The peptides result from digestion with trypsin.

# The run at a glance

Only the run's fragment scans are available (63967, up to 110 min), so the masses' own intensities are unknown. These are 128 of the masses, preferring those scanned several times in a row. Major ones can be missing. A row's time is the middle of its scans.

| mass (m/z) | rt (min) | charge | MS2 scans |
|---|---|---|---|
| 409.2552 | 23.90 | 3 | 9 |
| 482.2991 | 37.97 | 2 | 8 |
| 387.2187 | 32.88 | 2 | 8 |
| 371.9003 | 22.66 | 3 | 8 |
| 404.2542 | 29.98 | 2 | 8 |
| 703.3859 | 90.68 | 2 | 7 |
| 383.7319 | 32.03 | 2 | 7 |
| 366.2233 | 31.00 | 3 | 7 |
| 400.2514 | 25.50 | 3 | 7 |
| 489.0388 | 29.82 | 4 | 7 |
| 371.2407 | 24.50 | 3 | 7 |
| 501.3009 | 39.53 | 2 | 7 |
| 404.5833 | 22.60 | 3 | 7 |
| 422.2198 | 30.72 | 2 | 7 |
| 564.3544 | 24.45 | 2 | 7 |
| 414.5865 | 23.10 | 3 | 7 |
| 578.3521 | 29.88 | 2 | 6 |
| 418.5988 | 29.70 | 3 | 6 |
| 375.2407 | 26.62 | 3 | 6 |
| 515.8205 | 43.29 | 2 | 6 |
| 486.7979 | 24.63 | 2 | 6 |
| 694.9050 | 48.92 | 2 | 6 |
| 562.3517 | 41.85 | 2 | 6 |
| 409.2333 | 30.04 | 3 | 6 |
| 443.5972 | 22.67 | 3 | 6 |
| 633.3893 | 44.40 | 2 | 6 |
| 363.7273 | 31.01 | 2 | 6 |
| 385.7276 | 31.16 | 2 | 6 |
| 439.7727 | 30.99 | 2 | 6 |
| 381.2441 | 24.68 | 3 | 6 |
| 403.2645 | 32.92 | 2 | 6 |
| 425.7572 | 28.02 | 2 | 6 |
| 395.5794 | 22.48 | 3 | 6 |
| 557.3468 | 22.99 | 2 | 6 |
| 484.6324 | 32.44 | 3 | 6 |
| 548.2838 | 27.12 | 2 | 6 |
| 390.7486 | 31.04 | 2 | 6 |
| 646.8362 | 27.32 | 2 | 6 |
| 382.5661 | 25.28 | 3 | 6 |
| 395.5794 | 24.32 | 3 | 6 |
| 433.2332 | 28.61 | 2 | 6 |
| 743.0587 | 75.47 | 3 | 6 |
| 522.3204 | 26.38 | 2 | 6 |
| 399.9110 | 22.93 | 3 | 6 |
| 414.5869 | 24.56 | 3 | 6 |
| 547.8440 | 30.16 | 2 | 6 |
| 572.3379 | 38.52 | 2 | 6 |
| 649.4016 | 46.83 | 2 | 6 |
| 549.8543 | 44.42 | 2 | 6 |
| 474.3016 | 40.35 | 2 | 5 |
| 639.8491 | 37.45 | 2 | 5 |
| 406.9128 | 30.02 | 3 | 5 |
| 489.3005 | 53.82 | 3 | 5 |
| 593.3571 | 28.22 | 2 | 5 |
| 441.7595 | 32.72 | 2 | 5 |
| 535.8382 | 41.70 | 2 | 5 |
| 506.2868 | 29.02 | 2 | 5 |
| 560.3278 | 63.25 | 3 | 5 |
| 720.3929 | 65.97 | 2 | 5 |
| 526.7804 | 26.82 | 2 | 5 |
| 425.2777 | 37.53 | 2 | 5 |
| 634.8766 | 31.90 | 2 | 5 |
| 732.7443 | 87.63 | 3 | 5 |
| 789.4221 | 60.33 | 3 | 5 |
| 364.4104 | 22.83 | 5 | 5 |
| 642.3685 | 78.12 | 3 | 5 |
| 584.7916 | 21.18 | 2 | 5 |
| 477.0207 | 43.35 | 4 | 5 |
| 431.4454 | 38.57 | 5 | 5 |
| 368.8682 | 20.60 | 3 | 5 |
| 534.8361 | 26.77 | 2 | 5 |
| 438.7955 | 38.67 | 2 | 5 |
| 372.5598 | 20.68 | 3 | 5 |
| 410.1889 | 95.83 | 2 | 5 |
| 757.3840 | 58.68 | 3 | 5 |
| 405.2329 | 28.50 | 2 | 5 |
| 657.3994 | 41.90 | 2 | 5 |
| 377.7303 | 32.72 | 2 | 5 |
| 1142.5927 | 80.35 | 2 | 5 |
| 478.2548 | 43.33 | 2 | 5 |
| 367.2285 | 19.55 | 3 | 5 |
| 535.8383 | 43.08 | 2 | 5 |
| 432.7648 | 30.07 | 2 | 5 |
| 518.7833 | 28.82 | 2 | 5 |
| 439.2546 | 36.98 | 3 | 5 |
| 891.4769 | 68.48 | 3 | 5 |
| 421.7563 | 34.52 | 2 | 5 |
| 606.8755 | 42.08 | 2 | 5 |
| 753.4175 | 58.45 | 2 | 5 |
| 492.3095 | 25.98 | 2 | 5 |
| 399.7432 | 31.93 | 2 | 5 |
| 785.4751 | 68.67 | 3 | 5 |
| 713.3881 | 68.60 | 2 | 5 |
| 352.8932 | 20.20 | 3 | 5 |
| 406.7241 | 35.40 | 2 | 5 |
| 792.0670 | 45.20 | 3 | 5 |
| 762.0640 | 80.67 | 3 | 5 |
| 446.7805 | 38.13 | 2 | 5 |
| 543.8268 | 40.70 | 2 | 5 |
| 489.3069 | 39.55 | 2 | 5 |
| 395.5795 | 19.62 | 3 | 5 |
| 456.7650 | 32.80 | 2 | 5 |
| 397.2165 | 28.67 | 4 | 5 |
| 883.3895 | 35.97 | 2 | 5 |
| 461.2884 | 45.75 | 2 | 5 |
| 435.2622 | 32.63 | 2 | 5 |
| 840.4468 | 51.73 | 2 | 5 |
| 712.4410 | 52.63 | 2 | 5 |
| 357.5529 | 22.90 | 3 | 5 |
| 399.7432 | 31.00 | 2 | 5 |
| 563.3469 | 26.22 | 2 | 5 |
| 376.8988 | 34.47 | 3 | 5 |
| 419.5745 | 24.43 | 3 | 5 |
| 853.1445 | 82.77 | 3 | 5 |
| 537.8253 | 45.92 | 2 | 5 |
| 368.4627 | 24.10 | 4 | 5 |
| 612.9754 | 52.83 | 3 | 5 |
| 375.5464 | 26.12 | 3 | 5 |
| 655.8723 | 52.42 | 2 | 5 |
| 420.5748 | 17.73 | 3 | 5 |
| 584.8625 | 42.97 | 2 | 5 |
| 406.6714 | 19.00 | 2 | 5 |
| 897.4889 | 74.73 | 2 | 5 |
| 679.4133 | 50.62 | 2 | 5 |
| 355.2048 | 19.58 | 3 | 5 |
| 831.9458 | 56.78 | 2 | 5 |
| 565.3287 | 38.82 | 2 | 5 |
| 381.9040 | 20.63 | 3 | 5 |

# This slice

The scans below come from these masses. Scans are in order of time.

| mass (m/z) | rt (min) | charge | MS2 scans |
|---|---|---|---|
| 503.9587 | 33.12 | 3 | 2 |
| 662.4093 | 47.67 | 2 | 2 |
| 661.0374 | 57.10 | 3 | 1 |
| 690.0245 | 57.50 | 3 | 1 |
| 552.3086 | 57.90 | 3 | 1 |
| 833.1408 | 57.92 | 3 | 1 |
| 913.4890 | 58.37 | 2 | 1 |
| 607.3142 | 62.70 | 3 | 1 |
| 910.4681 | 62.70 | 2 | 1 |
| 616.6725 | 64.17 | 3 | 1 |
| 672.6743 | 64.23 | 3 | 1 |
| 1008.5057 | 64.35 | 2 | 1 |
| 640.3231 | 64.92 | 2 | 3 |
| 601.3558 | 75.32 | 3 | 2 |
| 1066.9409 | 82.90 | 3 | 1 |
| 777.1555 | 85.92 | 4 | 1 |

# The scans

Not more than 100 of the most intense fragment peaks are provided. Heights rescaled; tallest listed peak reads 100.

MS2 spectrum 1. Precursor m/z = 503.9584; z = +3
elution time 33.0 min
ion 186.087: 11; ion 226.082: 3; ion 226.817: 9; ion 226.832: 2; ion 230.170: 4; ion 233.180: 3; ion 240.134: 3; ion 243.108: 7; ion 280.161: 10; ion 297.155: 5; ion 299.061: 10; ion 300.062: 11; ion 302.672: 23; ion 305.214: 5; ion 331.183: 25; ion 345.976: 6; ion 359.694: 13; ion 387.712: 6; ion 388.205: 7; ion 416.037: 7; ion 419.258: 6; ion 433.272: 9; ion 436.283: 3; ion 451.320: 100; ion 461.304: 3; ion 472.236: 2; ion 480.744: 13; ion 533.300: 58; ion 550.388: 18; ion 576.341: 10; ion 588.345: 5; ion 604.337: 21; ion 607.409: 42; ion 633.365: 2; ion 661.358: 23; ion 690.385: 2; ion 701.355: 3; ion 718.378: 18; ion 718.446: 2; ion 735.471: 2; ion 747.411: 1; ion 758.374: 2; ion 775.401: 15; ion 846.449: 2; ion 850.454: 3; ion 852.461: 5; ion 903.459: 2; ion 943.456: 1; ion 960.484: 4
Peptide call: (+304.21)-GGNAGGGQGVK(+304.21), very strong, 99%
Identified fragments: 451.32 y1, 550.39 y2, 607.41 y3, 735.47 y4, 419.26 b2, 533.30 b3, 604.34 b4, 661.36 b5, 718.38 b6, 775.40 b7, 903.46 b8, 960.48 b9, 718.45 y4-NH3, 701.36 b6-NH3, 758.37 b7-NH3, 943.46 b9-NH3, 576.34 a4, 633.37 a5, 690.39 a6, 747.41 a7, 186.09 internal-NA, 243.11 internal-GNA, 305.21 intact tag

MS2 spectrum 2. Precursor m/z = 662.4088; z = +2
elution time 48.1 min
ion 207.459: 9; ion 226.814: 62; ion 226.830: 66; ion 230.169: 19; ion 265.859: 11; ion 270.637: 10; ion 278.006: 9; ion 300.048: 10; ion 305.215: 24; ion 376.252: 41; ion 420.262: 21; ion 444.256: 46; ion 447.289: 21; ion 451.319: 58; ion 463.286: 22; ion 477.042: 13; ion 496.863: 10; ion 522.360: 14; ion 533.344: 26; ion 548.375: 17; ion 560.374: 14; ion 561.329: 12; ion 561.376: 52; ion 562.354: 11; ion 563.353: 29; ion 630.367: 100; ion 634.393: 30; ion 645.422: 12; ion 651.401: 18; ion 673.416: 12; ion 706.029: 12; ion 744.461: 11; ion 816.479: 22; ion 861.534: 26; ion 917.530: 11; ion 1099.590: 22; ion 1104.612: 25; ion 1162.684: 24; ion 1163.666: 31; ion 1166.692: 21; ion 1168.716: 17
Peptide call: (+304.21)-ASPIAEK(+304.21), moderate, 70%
Identified fragments: 451.32 y1, 651.40 y3, 861.53 y5, 376.25 b1, 463.29 b2, 673.42 b4, 744.46 b5, 562.35 y2-H2O, 645.42 a4, 305.22 intact tag

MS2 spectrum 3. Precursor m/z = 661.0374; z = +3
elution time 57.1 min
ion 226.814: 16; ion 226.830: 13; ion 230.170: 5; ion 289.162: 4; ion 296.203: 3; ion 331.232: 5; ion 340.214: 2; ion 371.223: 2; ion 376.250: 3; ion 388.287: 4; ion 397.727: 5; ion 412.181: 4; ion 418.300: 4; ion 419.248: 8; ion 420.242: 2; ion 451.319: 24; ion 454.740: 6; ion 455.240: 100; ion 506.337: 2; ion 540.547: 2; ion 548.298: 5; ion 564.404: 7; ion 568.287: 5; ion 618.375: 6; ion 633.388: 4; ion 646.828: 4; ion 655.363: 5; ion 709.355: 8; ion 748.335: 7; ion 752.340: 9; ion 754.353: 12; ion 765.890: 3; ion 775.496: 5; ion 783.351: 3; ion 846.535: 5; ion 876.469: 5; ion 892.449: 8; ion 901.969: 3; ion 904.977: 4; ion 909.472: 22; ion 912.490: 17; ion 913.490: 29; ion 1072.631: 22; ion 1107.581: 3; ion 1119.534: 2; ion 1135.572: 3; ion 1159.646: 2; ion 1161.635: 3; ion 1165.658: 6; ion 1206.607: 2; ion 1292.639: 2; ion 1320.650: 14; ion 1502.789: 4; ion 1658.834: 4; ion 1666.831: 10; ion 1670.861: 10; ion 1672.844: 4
Peptide call: (+304.21)-AFRDDPEANPLK(+304.21), very strong, 99%
Identified fragments: 451.32 y1, 564.40 y2, 331.23 y3(2+), 775.50 y4, 846.54 y5, 1072.63 y7, 376.25 b1, 340.21 b3(2+), 397.73 b4(2+), 909.47 b5, 455.24 b5(2+), 1135.57 b7, 568.29 b7(2+), 1206.61 b8, 1320.65 b9, 709.36 b10(2+), 765.89 b11(2+), 892.45 b5-NH3, 655.36 p-NH3(3+), 412.18 internal-PEAN

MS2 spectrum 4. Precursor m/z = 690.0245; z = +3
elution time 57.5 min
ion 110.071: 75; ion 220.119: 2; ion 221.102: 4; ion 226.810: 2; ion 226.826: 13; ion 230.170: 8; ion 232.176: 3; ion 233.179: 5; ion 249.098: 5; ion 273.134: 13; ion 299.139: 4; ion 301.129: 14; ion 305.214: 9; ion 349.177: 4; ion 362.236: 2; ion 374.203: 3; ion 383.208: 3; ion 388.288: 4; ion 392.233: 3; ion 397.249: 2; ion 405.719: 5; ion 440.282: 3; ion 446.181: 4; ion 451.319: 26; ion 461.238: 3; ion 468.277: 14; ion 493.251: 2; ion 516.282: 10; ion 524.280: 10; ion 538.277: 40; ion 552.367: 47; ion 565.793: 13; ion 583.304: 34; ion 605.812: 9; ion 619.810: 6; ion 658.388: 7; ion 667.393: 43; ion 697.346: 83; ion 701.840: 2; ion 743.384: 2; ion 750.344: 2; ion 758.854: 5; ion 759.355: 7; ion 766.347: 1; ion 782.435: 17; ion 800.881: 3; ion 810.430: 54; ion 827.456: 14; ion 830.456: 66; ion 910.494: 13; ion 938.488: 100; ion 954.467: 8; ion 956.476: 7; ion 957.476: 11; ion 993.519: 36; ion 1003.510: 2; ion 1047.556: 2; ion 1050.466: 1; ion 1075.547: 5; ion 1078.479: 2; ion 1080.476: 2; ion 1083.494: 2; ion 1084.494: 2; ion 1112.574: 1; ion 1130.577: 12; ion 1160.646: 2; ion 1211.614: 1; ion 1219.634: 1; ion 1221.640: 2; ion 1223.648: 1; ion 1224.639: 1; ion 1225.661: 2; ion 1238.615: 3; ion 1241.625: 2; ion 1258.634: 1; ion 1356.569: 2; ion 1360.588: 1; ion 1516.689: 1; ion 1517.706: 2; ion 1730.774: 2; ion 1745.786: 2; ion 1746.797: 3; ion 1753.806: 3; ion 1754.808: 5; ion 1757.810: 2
Peptide call: (+304.21)-YDNLQHYYDTK(+304.21), very strong, 99%
Identified fragments: 451.32 y1, 552.37 y2, 667.39 y3, 830.46 y4, 993.52 y5, 1130.58 y6, 565.79 y6(2+), 1258.63 y7, 743.38 y9(2+), 468.28 b1, 583.30 b2, 697.35 b3, 810.43 b4, 938.49 b5, 1075.55 b6, 538.28 b6(2+), 1238.62 b7, 619.81 b7(2+), 1516.69 b9, 758.85 b9(2+), 1112.57 y6-H2O, 750.34 b9-NH3(2+), 440.28 a1, 782.44 a4, 910.49 a5, 1047.56 a6, 273.13 internal-HY-CO, 301.13 internal-HY, 493.25 internal-NLQH, 110.07 H immonium, 305.21 intact tag, 759.36 b9(2+) 13C

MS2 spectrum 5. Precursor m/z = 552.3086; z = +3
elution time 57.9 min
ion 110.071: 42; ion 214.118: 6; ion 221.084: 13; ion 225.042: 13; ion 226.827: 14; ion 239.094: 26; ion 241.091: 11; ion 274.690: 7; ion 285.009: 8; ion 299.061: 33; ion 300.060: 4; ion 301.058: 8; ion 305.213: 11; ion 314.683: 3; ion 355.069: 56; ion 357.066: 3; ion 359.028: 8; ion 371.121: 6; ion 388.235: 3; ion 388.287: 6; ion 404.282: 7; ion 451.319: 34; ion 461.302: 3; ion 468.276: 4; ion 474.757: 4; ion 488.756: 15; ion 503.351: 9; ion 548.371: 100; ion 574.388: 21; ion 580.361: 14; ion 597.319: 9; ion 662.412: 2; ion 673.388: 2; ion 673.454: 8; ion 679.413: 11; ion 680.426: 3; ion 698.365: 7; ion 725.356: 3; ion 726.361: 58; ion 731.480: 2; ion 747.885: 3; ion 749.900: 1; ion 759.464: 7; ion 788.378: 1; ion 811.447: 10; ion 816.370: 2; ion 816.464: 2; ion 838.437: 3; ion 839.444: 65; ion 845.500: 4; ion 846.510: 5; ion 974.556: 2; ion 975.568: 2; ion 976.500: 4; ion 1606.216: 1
Peptide call: (+304.21)-YEEIHMPK(+304.21), very strong, 99%
Identified fragments: 451.32 y1, 548.37 y2, 274.69 y2(2+), 679.41 y3, 816.46 y4, 468.28 b1, 597.32 b2, 726.36 b3, 839.44 b4, 976.50 b5, 488.76 b5(2+), 698.37 a3, 811.45 a4, 110.07 H immonium, 305.21 intact tag

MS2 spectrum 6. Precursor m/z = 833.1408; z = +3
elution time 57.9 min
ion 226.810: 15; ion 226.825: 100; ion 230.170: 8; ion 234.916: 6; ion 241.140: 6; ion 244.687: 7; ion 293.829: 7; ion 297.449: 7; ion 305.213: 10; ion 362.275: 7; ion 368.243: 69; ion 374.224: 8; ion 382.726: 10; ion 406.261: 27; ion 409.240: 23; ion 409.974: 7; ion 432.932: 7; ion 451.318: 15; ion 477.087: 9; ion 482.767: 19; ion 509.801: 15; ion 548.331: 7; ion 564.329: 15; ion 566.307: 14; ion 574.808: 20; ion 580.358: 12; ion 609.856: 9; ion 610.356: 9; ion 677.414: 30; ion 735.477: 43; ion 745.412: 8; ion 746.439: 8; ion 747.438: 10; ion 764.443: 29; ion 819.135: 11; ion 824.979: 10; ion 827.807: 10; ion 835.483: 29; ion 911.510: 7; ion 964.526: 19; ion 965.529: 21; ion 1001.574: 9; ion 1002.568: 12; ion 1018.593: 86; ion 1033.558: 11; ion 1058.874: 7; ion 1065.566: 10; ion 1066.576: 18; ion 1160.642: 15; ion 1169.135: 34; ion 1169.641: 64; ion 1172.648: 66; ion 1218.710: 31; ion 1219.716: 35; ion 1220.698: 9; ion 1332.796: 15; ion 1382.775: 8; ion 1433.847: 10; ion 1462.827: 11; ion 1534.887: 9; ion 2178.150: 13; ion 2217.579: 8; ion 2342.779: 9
Peptide call: (+304.21)-TTGLSAETTITVPADQRK(+304.21), very strong, 99%
Identified fragments: 451.32 y1, 735.48 y3, 368.24 y3(2+), 1018.59 y6, 509.80 y6(2+), 1218.71 y8, 609.86 y8(2+), 406.26 b1, 564.33 b3, 677.41 b4, 764.44 b5, 835.48 b6, 964.53 b7, 1065.57 b8, 1001.57 y6-NH3, 746.44 b5-H2O, 305.21 intact tag, 610.36 y8(2+) 13C, 965.53 b7 13C, 1219.72 y8 13C

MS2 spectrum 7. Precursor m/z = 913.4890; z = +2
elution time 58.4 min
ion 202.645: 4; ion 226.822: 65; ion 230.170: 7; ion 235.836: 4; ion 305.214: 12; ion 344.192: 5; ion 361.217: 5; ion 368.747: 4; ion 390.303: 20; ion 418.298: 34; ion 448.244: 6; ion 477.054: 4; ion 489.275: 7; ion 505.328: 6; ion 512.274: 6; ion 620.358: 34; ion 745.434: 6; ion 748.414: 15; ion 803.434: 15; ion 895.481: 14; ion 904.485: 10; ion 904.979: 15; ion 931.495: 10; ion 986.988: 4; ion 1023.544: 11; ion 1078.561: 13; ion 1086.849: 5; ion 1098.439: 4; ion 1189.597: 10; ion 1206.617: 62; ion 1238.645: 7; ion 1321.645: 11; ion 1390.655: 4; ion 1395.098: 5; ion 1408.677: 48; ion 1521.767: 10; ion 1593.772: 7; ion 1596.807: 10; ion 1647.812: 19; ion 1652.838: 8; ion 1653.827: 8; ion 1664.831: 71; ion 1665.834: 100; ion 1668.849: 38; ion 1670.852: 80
Peptide call: (+304.21)-ISDQFQSQVQSVR, very strong, 99%
Identified fragments: 361.22 y3, 489.28 y4, 803.43 y7, 931.50 y8, 1078.56 y9, 1206.62 y10, 1321.65 y11, 1408.68 y12, 418.30 b1, 505.33 b2, 620.36 b3, 748.41 b4, 895.48 b5, 1023.54 b6, 344.19 y3-NH3, 1189.60 y10-NH3, 1390.66 y12-H2O, 390.30 a1, 904.49 p-H2O(2+), 904.98 p-NH3(2+), 305.21 intact tag

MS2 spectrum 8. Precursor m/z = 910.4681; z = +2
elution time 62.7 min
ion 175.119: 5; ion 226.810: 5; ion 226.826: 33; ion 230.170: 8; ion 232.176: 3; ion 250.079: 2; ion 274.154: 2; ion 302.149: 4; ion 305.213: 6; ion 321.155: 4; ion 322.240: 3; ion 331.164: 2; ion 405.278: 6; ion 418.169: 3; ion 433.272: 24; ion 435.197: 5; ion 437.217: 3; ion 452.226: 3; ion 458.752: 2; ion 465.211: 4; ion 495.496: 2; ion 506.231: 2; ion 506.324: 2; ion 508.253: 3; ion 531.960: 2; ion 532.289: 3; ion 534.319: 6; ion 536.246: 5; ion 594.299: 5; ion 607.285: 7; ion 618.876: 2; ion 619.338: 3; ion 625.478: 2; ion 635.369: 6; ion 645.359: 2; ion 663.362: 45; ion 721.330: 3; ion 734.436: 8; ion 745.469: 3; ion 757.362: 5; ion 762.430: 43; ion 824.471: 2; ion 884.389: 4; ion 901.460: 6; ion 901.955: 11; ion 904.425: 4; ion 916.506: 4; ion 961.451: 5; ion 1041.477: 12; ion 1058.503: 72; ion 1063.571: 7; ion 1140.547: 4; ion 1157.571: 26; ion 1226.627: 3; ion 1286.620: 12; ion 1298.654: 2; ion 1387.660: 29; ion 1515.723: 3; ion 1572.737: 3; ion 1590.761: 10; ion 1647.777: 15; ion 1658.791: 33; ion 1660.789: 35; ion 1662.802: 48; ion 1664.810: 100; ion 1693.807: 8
Peptide call: (+304.21)-QTEVPGFYAANYR, very strong, 99%
Identified fragments: 175.12 y1, 452.23 y3, 594.30 y5, 757.36 y6, 904.43 y7, 961.45 y8, 1058.50 y9, 1157.57 y10, 1286.62 y11, 1387.66 y12, 433.27 b1, 534.32 b2, 663.36 b3, 762.43 b4, 916.51 b6, 1063.57 b7, 1226.63 b8, 321.16 y2-NH3, 435.20 y3-NH3, 506.23 y4-NH3, 1041.48 y9-NH3, 1140.55 y10-NH3, 405.28 a1, 506.32 a2, 635.37 a3, 734.44 a4, 901.46 p-H2O(2+), 901.96 p-NH3(2+), 302.15 internal-PGF, 465.21 internal-PGFY, 536.25 internal-PGFYA, 607.29 internal-PGFYAA, 305.21 intact tag

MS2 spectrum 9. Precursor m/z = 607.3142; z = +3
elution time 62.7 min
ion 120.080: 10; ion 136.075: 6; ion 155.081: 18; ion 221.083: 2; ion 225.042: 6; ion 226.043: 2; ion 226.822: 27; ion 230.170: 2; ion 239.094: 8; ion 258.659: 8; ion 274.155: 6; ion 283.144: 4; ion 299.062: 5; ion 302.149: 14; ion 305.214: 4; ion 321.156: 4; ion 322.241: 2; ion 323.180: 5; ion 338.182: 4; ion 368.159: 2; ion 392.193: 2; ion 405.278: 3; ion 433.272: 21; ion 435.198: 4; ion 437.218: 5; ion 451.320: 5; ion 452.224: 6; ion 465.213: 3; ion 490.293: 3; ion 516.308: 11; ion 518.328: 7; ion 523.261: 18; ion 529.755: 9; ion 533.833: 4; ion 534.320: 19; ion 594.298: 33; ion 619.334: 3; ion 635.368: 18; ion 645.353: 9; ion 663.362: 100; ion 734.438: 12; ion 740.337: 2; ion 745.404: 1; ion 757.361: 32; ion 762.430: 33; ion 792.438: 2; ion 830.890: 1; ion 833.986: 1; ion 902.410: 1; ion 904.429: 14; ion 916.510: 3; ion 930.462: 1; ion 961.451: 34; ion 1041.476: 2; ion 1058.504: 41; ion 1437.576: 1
The same neutral mass as scan 8, in a different charge state and at about the same time. Shared peaks include that scan's b4, b6, y3, y5, y6, y7, y8 and y9.
Peptide call: (+304.21)-QTEVPGFYAANYR, very strong, 99%
Identified fragments: 338.18 y2, 452.22 y3, 523.26 y4, 594.30 y5, 757.36 y6, 904.43 y7, 961.45 y8, 1058.50 y9, 529.76 y9(2+), 433.27 b1, 534.32 b2, 663.36 b3, 762.43 b4, 916.51 b6, 321.16 y2-NH3, 435.20 y3-NH3, 740.34 y6-NH3, 1041.48 y9-NH3, 516.31 b2-H2O, 645.35 b3-H2O, 745.40 b4-NH3, 405.28 a1, 635.37 a3, 734.44 a4, 155.08 internal-PG, 302.15 internal-PGF, 368.16 internal-GFY, 465.21 internal-PGFY, 120.08 F immonium, 136.08 Y immonium, 305.21 intact tag

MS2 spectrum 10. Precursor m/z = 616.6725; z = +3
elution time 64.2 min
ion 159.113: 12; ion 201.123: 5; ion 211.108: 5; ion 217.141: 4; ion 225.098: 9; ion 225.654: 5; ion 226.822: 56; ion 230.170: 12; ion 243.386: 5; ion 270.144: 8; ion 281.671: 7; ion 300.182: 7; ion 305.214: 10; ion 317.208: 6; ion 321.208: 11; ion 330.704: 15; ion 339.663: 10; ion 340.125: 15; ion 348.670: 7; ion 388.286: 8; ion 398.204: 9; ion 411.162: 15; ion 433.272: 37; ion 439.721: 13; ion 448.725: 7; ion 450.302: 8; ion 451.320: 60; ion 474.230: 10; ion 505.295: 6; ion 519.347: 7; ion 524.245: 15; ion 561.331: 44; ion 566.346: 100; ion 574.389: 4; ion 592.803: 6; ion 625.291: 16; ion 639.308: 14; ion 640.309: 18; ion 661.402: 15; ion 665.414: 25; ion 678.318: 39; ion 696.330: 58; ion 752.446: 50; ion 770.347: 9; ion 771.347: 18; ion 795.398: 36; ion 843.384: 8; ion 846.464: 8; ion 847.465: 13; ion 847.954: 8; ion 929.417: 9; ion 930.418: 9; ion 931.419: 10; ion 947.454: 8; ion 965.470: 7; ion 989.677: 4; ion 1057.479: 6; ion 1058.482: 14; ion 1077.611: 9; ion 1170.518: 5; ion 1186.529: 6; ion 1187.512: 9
Peptide call: SHDALTAVTSLSVDK(+304.21), very strong, 99%
Identified fragments: 451.32 y1, 566.35 y2, 665.41 y3, 752.45 y4, 433.27 y5(2+), 225.10 b2, 340.13 b3, 411.16 b4, 524.25 b5, 625.29 b6, 696.33 b7, 348.67 b7(2+), 795.40 b8, 398.20 b8(2+), 448.73 b9(2+), 678.32 b7-H2O, 339.66 b7-H2O(2+), 439.72 b9-H2O(2+), 965.47 b10-H2O, 201.12 internal-VT, 305.21 intact tag

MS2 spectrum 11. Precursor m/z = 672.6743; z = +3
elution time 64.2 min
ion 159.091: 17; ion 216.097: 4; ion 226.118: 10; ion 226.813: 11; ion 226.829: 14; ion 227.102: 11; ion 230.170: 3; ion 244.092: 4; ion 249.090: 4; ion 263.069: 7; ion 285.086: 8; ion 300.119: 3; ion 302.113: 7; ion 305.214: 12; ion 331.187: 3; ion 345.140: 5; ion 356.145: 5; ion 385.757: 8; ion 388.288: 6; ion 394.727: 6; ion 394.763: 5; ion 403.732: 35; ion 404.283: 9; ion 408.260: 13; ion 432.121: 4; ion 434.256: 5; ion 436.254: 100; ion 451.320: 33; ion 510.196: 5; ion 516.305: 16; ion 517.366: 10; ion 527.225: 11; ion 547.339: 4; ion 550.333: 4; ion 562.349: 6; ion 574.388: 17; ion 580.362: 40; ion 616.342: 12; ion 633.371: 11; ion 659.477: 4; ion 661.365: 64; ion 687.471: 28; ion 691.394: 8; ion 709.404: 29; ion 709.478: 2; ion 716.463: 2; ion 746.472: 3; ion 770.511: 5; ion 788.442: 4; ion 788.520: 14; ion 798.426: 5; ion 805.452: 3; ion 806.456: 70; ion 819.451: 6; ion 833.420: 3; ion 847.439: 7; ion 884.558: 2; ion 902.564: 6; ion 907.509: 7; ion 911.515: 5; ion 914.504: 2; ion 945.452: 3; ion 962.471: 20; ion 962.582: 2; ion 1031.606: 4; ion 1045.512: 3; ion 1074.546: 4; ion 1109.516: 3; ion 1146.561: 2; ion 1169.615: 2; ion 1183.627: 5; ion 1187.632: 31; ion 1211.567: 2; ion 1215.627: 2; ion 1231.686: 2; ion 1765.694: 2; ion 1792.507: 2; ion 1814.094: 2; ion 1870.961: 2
Peptide call: (+304.21)-MPQWDM(+15.99)TPEEK(+304.21), very strong, 99%
Identified fragments: 451.32 y1, 580.36 y2, 709.40 y3, 806.46 y4, 403.73 y4(2+), 907.51 y5, 436.25 b1, 661.37 b3, 847.44 b4, 962.47 b5, 1109.52 b6, 562.35 y2-H2O, 691.39 y3-H2O, 788.44 y4-H2O, 394.73 y4-H2O(2+), 945.45 b5-NH3, 1045.51 b6-CH4SO, 1146.56 b7-CH4SO, 408.26 a1, 633.37 a3, 819.45 a4, 226.12 internal-PQ, 227.10 internal-PE, 249.09 internal-M(+15.99)T, 263.07 internal-DM(+15.99), 302.11 internal-WD, 356.15 internal-PEE, 527.23 internal-PQWD, 159.09 W immonium, 305.21 intact tag

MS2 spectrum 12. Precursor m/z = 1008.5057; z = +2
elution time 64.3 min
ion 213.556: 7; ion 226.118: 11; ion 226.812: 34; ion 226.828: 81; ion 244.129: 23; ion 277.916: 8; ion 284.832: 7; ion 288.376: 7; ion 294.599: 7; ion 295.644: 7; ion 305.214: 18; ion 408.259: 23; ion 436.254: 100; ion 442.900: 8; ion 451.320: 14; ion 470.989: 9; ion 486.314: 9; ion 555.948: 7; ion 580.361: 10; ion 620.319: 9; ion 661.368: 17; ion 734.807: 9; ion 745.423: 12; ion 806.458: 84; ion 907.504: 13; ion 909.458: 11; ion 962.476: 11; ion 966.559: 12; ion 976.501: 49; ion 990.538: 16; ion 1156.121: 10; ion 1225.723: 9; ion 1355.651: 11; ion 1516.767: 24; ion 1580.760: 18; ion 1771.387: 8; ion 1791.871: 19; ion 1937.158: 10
The same neutral mass as scan 11, at another charge and at about the same time. The peaks in common include scan 11's b1, b3, b5, y1, y2, y4 and y5.
Peptide call: (+304.21)-MPQWDM(+15.99)TPEEK(+304.21), very strong, 99%
Identified fragments: 451.32 y1, 580.36 y2, 806.46 y4, 907.50 y5, 1355.65 y8, 1580.76 y10, 436.25 b1, 661.37 b3, 962.48 b5, 990.54 y6-CH4SO, 1516.77 y10-CH4SO, 408.26 a1, 976.50 p-CH4SO(2+), 226.12 internal-PQ, 305.21 intact tag

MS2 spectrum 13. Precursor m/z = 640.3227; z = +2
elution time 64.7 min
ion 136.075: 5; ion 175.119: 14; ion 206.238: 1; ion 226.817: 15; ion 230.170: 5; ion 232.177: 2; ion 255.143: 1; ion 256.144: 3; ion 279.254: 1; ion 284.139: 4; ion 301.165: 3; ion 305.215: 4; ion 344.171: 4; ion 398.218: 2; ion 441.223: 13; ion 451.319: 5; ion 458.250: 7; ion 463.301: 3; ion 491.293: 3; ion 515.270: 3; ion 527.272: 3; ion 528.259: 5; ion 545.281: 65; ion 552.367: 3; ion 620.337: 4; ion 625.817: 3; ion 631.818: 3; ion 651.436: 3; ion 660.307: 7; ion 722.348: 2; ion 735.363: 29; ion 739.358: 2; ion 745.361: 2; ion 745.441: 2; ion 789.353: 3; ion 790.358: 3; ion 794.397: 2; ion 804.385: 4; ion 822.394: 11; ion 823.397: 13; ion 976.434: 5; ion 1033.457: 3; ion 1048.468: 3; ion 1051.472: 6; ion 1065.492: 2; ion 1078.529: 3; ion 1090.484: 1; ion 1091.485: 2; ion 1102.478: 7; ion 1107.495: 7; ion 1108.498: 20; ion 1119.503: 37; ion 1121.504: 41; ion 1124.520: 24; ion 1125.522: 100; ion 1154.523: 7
Peptide call: (+304.21)-WEDSPWR, very strong, 99%
Identified fragments: 175.12 y1, 458.25 y3, 545.28 y4, 660.31 y5, 789.35 y6, 491.29 b1, 620.34 b2, 735.36 b3, 822.39 b4, 344.17 y2-NH3, 441.22 y3-NH3, 527.27 y4-H2O, 528.26 y4-NH3, 804.39 b4-H2O, 463.30 a1, 794.40 a4, 305.22 intact tag

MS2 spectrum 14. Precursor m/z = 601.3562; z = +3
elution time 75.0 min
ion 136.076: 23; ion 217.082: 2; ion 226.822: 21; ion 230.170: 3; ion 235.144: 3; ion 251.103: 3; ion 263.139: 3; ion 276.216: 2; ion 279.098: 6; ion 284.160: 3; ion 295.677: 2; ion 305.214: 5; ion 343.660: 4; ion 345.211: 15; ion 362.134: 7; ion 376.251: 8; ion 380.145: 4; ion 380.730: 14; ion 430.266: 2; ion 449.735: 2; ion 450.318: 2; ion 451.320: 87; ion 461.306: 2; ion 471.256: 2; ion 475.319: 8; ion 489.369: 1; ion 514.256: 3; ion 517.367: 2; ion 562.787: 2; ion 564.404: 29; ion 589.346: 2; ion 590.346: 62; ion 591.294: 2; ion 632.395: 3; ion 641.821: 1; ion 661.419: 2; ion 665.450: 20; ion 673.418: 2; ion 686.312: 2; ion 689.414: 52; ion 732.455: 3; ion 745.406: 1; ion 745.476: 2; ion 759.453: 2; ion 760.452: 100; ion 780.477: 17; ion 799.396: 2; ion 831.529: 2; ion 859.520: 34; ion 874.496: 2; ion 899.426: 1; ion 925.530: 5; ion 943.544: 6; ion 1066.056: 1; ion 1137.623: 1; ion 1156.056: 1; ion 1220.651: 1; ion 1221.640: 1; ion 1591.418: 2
Peptide call: (+304.21)-AVDVAVYDTIK(+304.21), very strong, 99%
Identified fragments: 451.32 y1, 564.40 y2, 665.45 y3, 780.48 y4, 943.54 y5, 376.25 b1, 475.32 b2, 590.35 b3, 689.41 b4, 760.45 b5, 859.52 b6, 925.53 y5-H2O, 1220.65 b9-H2O, 661.42 a4, 732.46 a5, 831.53 a6, 217.08 internal-DT, 235.14 internal-VY-CO, 251.10 internal-YD-CO, 263.14 internal-VY, 279.10 internal-YD, 362.13 internal-YDT-H2O, 380.15 internal-YDT, 136.08 Y immonium, 305.21 intact tag

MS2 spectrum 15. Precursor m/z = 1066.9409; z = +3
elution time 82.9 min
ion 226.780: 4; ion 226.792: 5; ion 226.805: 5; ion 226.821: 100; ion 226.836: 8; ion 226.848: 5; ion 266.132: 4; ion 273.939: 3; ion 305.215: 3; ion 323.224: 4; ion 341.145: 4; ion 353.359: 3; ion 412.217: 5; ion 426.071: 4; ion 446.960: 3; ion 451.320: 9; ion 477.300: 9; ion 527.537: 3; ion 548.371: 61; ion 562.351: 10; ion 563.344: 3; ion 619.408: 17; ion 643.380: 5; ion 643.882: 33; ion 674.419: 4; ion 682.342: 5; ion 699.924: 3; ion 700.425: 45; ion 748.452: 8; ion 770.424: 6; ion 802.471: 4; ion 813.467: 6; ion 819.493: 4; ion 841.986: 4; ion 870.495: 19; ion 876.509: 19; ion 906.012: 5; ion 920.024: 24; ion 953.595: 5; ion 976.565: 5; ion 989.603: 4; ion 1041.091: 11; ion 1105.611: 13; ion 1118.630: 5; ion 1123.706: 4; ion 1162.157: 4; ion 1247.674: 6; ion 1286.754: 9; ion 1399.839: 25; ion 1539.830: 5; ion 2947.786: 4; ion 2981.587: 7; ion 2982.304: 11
Peptide call: (+304.21)-TK(+304.21)DGIYLPEGGVIQ(+0.98)EIGAEAPK(+304.21), very strong, 99%
Identified fragments: 451.32 y1, 548.37 y2, 619.41 y3, 748.45 y4, 819.49 y5, 876.51 y6, 989.60 y7, 1118.63 y8, 1247.67 y9, 953.60 b3, 477.30 b3(2+), 1123.71 b5, 562.35 b5(2+), 1286.75 b6, 643.88 b6(2+), 1399.84 b7, 700.43 b7(2+), 813.47 b9(2+), 841.99 b10(2+), 870.50 b11(2+), 920.02 b12(2+), 976.57 b13(2+), 1041.09 b14(2+), 1105.61 b15(2+), 1162.16 b16(2+), 802.47 y5-NH3, 341.15 internal-PEGG, 305.22 intact tag

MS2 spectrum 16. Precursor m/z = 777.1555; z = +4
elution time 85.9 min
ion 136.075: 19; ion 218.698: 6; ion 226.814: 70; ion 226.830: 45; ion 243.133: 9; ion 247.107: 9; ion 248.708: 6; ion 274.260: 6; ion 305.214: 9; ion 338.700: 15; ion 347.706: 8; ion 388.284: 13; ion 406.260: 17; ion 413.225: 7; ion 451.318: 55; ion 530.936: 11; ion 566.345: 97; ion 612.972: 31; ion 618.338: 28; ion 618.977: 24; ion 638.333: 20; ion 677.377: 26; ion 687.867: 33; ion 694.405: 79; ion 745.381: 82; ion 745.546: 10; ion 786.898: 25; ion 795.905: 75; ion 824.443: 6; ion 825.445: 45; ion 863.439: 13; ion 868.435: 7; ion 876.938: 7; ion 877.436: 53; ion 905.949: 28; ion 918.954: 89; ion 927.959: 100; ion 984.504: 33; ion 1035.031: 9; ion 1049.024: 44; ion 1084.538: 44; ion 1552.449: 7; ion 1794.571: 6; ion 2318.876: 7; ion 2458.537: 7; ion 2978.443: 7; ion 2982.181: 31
Peptide call: (+304.21)-TPDERFPGAVDTYTIEALMQDK(+304.21), very strong, 99%
Identified fragments: 451.32 y1, 566.35 y2, 694.41 y3, 347.71 y3(2+), 825.45 y4, 413.23 y4(2+), 868.44 y20(3+), 406.26 b1, 618.34 b3, 638.33 b9(2+), 687.87 b10(2+), 745.38 b11(2+), 795.91 b12(2+), 877.44 b13(2+), 927.96 b14(2+), 984.50 b15(2+), 1049.02 b16(2+), 1084.54 b17(2+), 677.38 y3-NH3, 338.70 y3-H2O(2+), 786.90 b12-H2O(2+), 918.95 b14-H2O(2+), 243.13 internal-IE, 136.08 Y immonium, 305.21 intact tag

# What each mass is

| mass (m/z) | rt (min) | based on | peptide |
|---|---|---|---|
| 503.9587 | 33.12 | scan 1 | (+304.21)-GGNAGGGQGVK(+304.21) |
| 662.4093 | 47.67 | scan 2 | (+304.21)-ASPIAEK(+304.21) (uncertain) |
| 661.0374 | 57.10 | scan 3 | (+304.21)-AFRDDPEANPLK(+304.21) |
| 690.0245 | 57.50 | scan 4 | (+304.21)-YDNLQHYYDTK(+304.21) |
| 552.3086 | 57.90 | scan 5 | (+304.21)-YEEIHMPK(+304.21) |
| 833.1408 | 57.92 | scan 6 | (+304.21)-TTGLSAETTITVPADQRK(+304.21) |
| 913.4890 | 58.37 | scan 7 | (+304.21)-ISDQFQSQVQSVR |
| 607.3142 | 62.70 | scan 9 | (+304.21)-QTEVPGFYAANYR |
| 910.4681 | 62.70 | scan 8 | (+304.21)-QTEVPGFYAANYR |
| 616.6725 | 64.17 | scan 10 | SHDALTAVTSLSVDK(+304.21) |
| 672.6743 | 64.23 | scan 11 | (+304.21)-MPQWDM(+15.99)TPEEK(+304.21) |
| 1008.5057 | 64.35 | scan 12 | (+304.21)-MPQWDM(+15.99)TPEEK(+304.21) |
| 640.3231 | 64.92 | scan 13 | (+304.21)-WEDSPWR |
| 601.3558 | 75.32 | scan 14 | (+304.21)-AVDVAVYDTIK(+304.21) |
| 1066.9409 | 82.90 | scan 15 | (+304.21)-TK(+304.21)DGIYLPEGGVIQ(+0.98)EIGAEAPK(+304.21) |
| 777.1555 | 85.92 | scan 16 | (+304.21)-TPDERFPGAVDTYTIEALMQDK(+304.21) |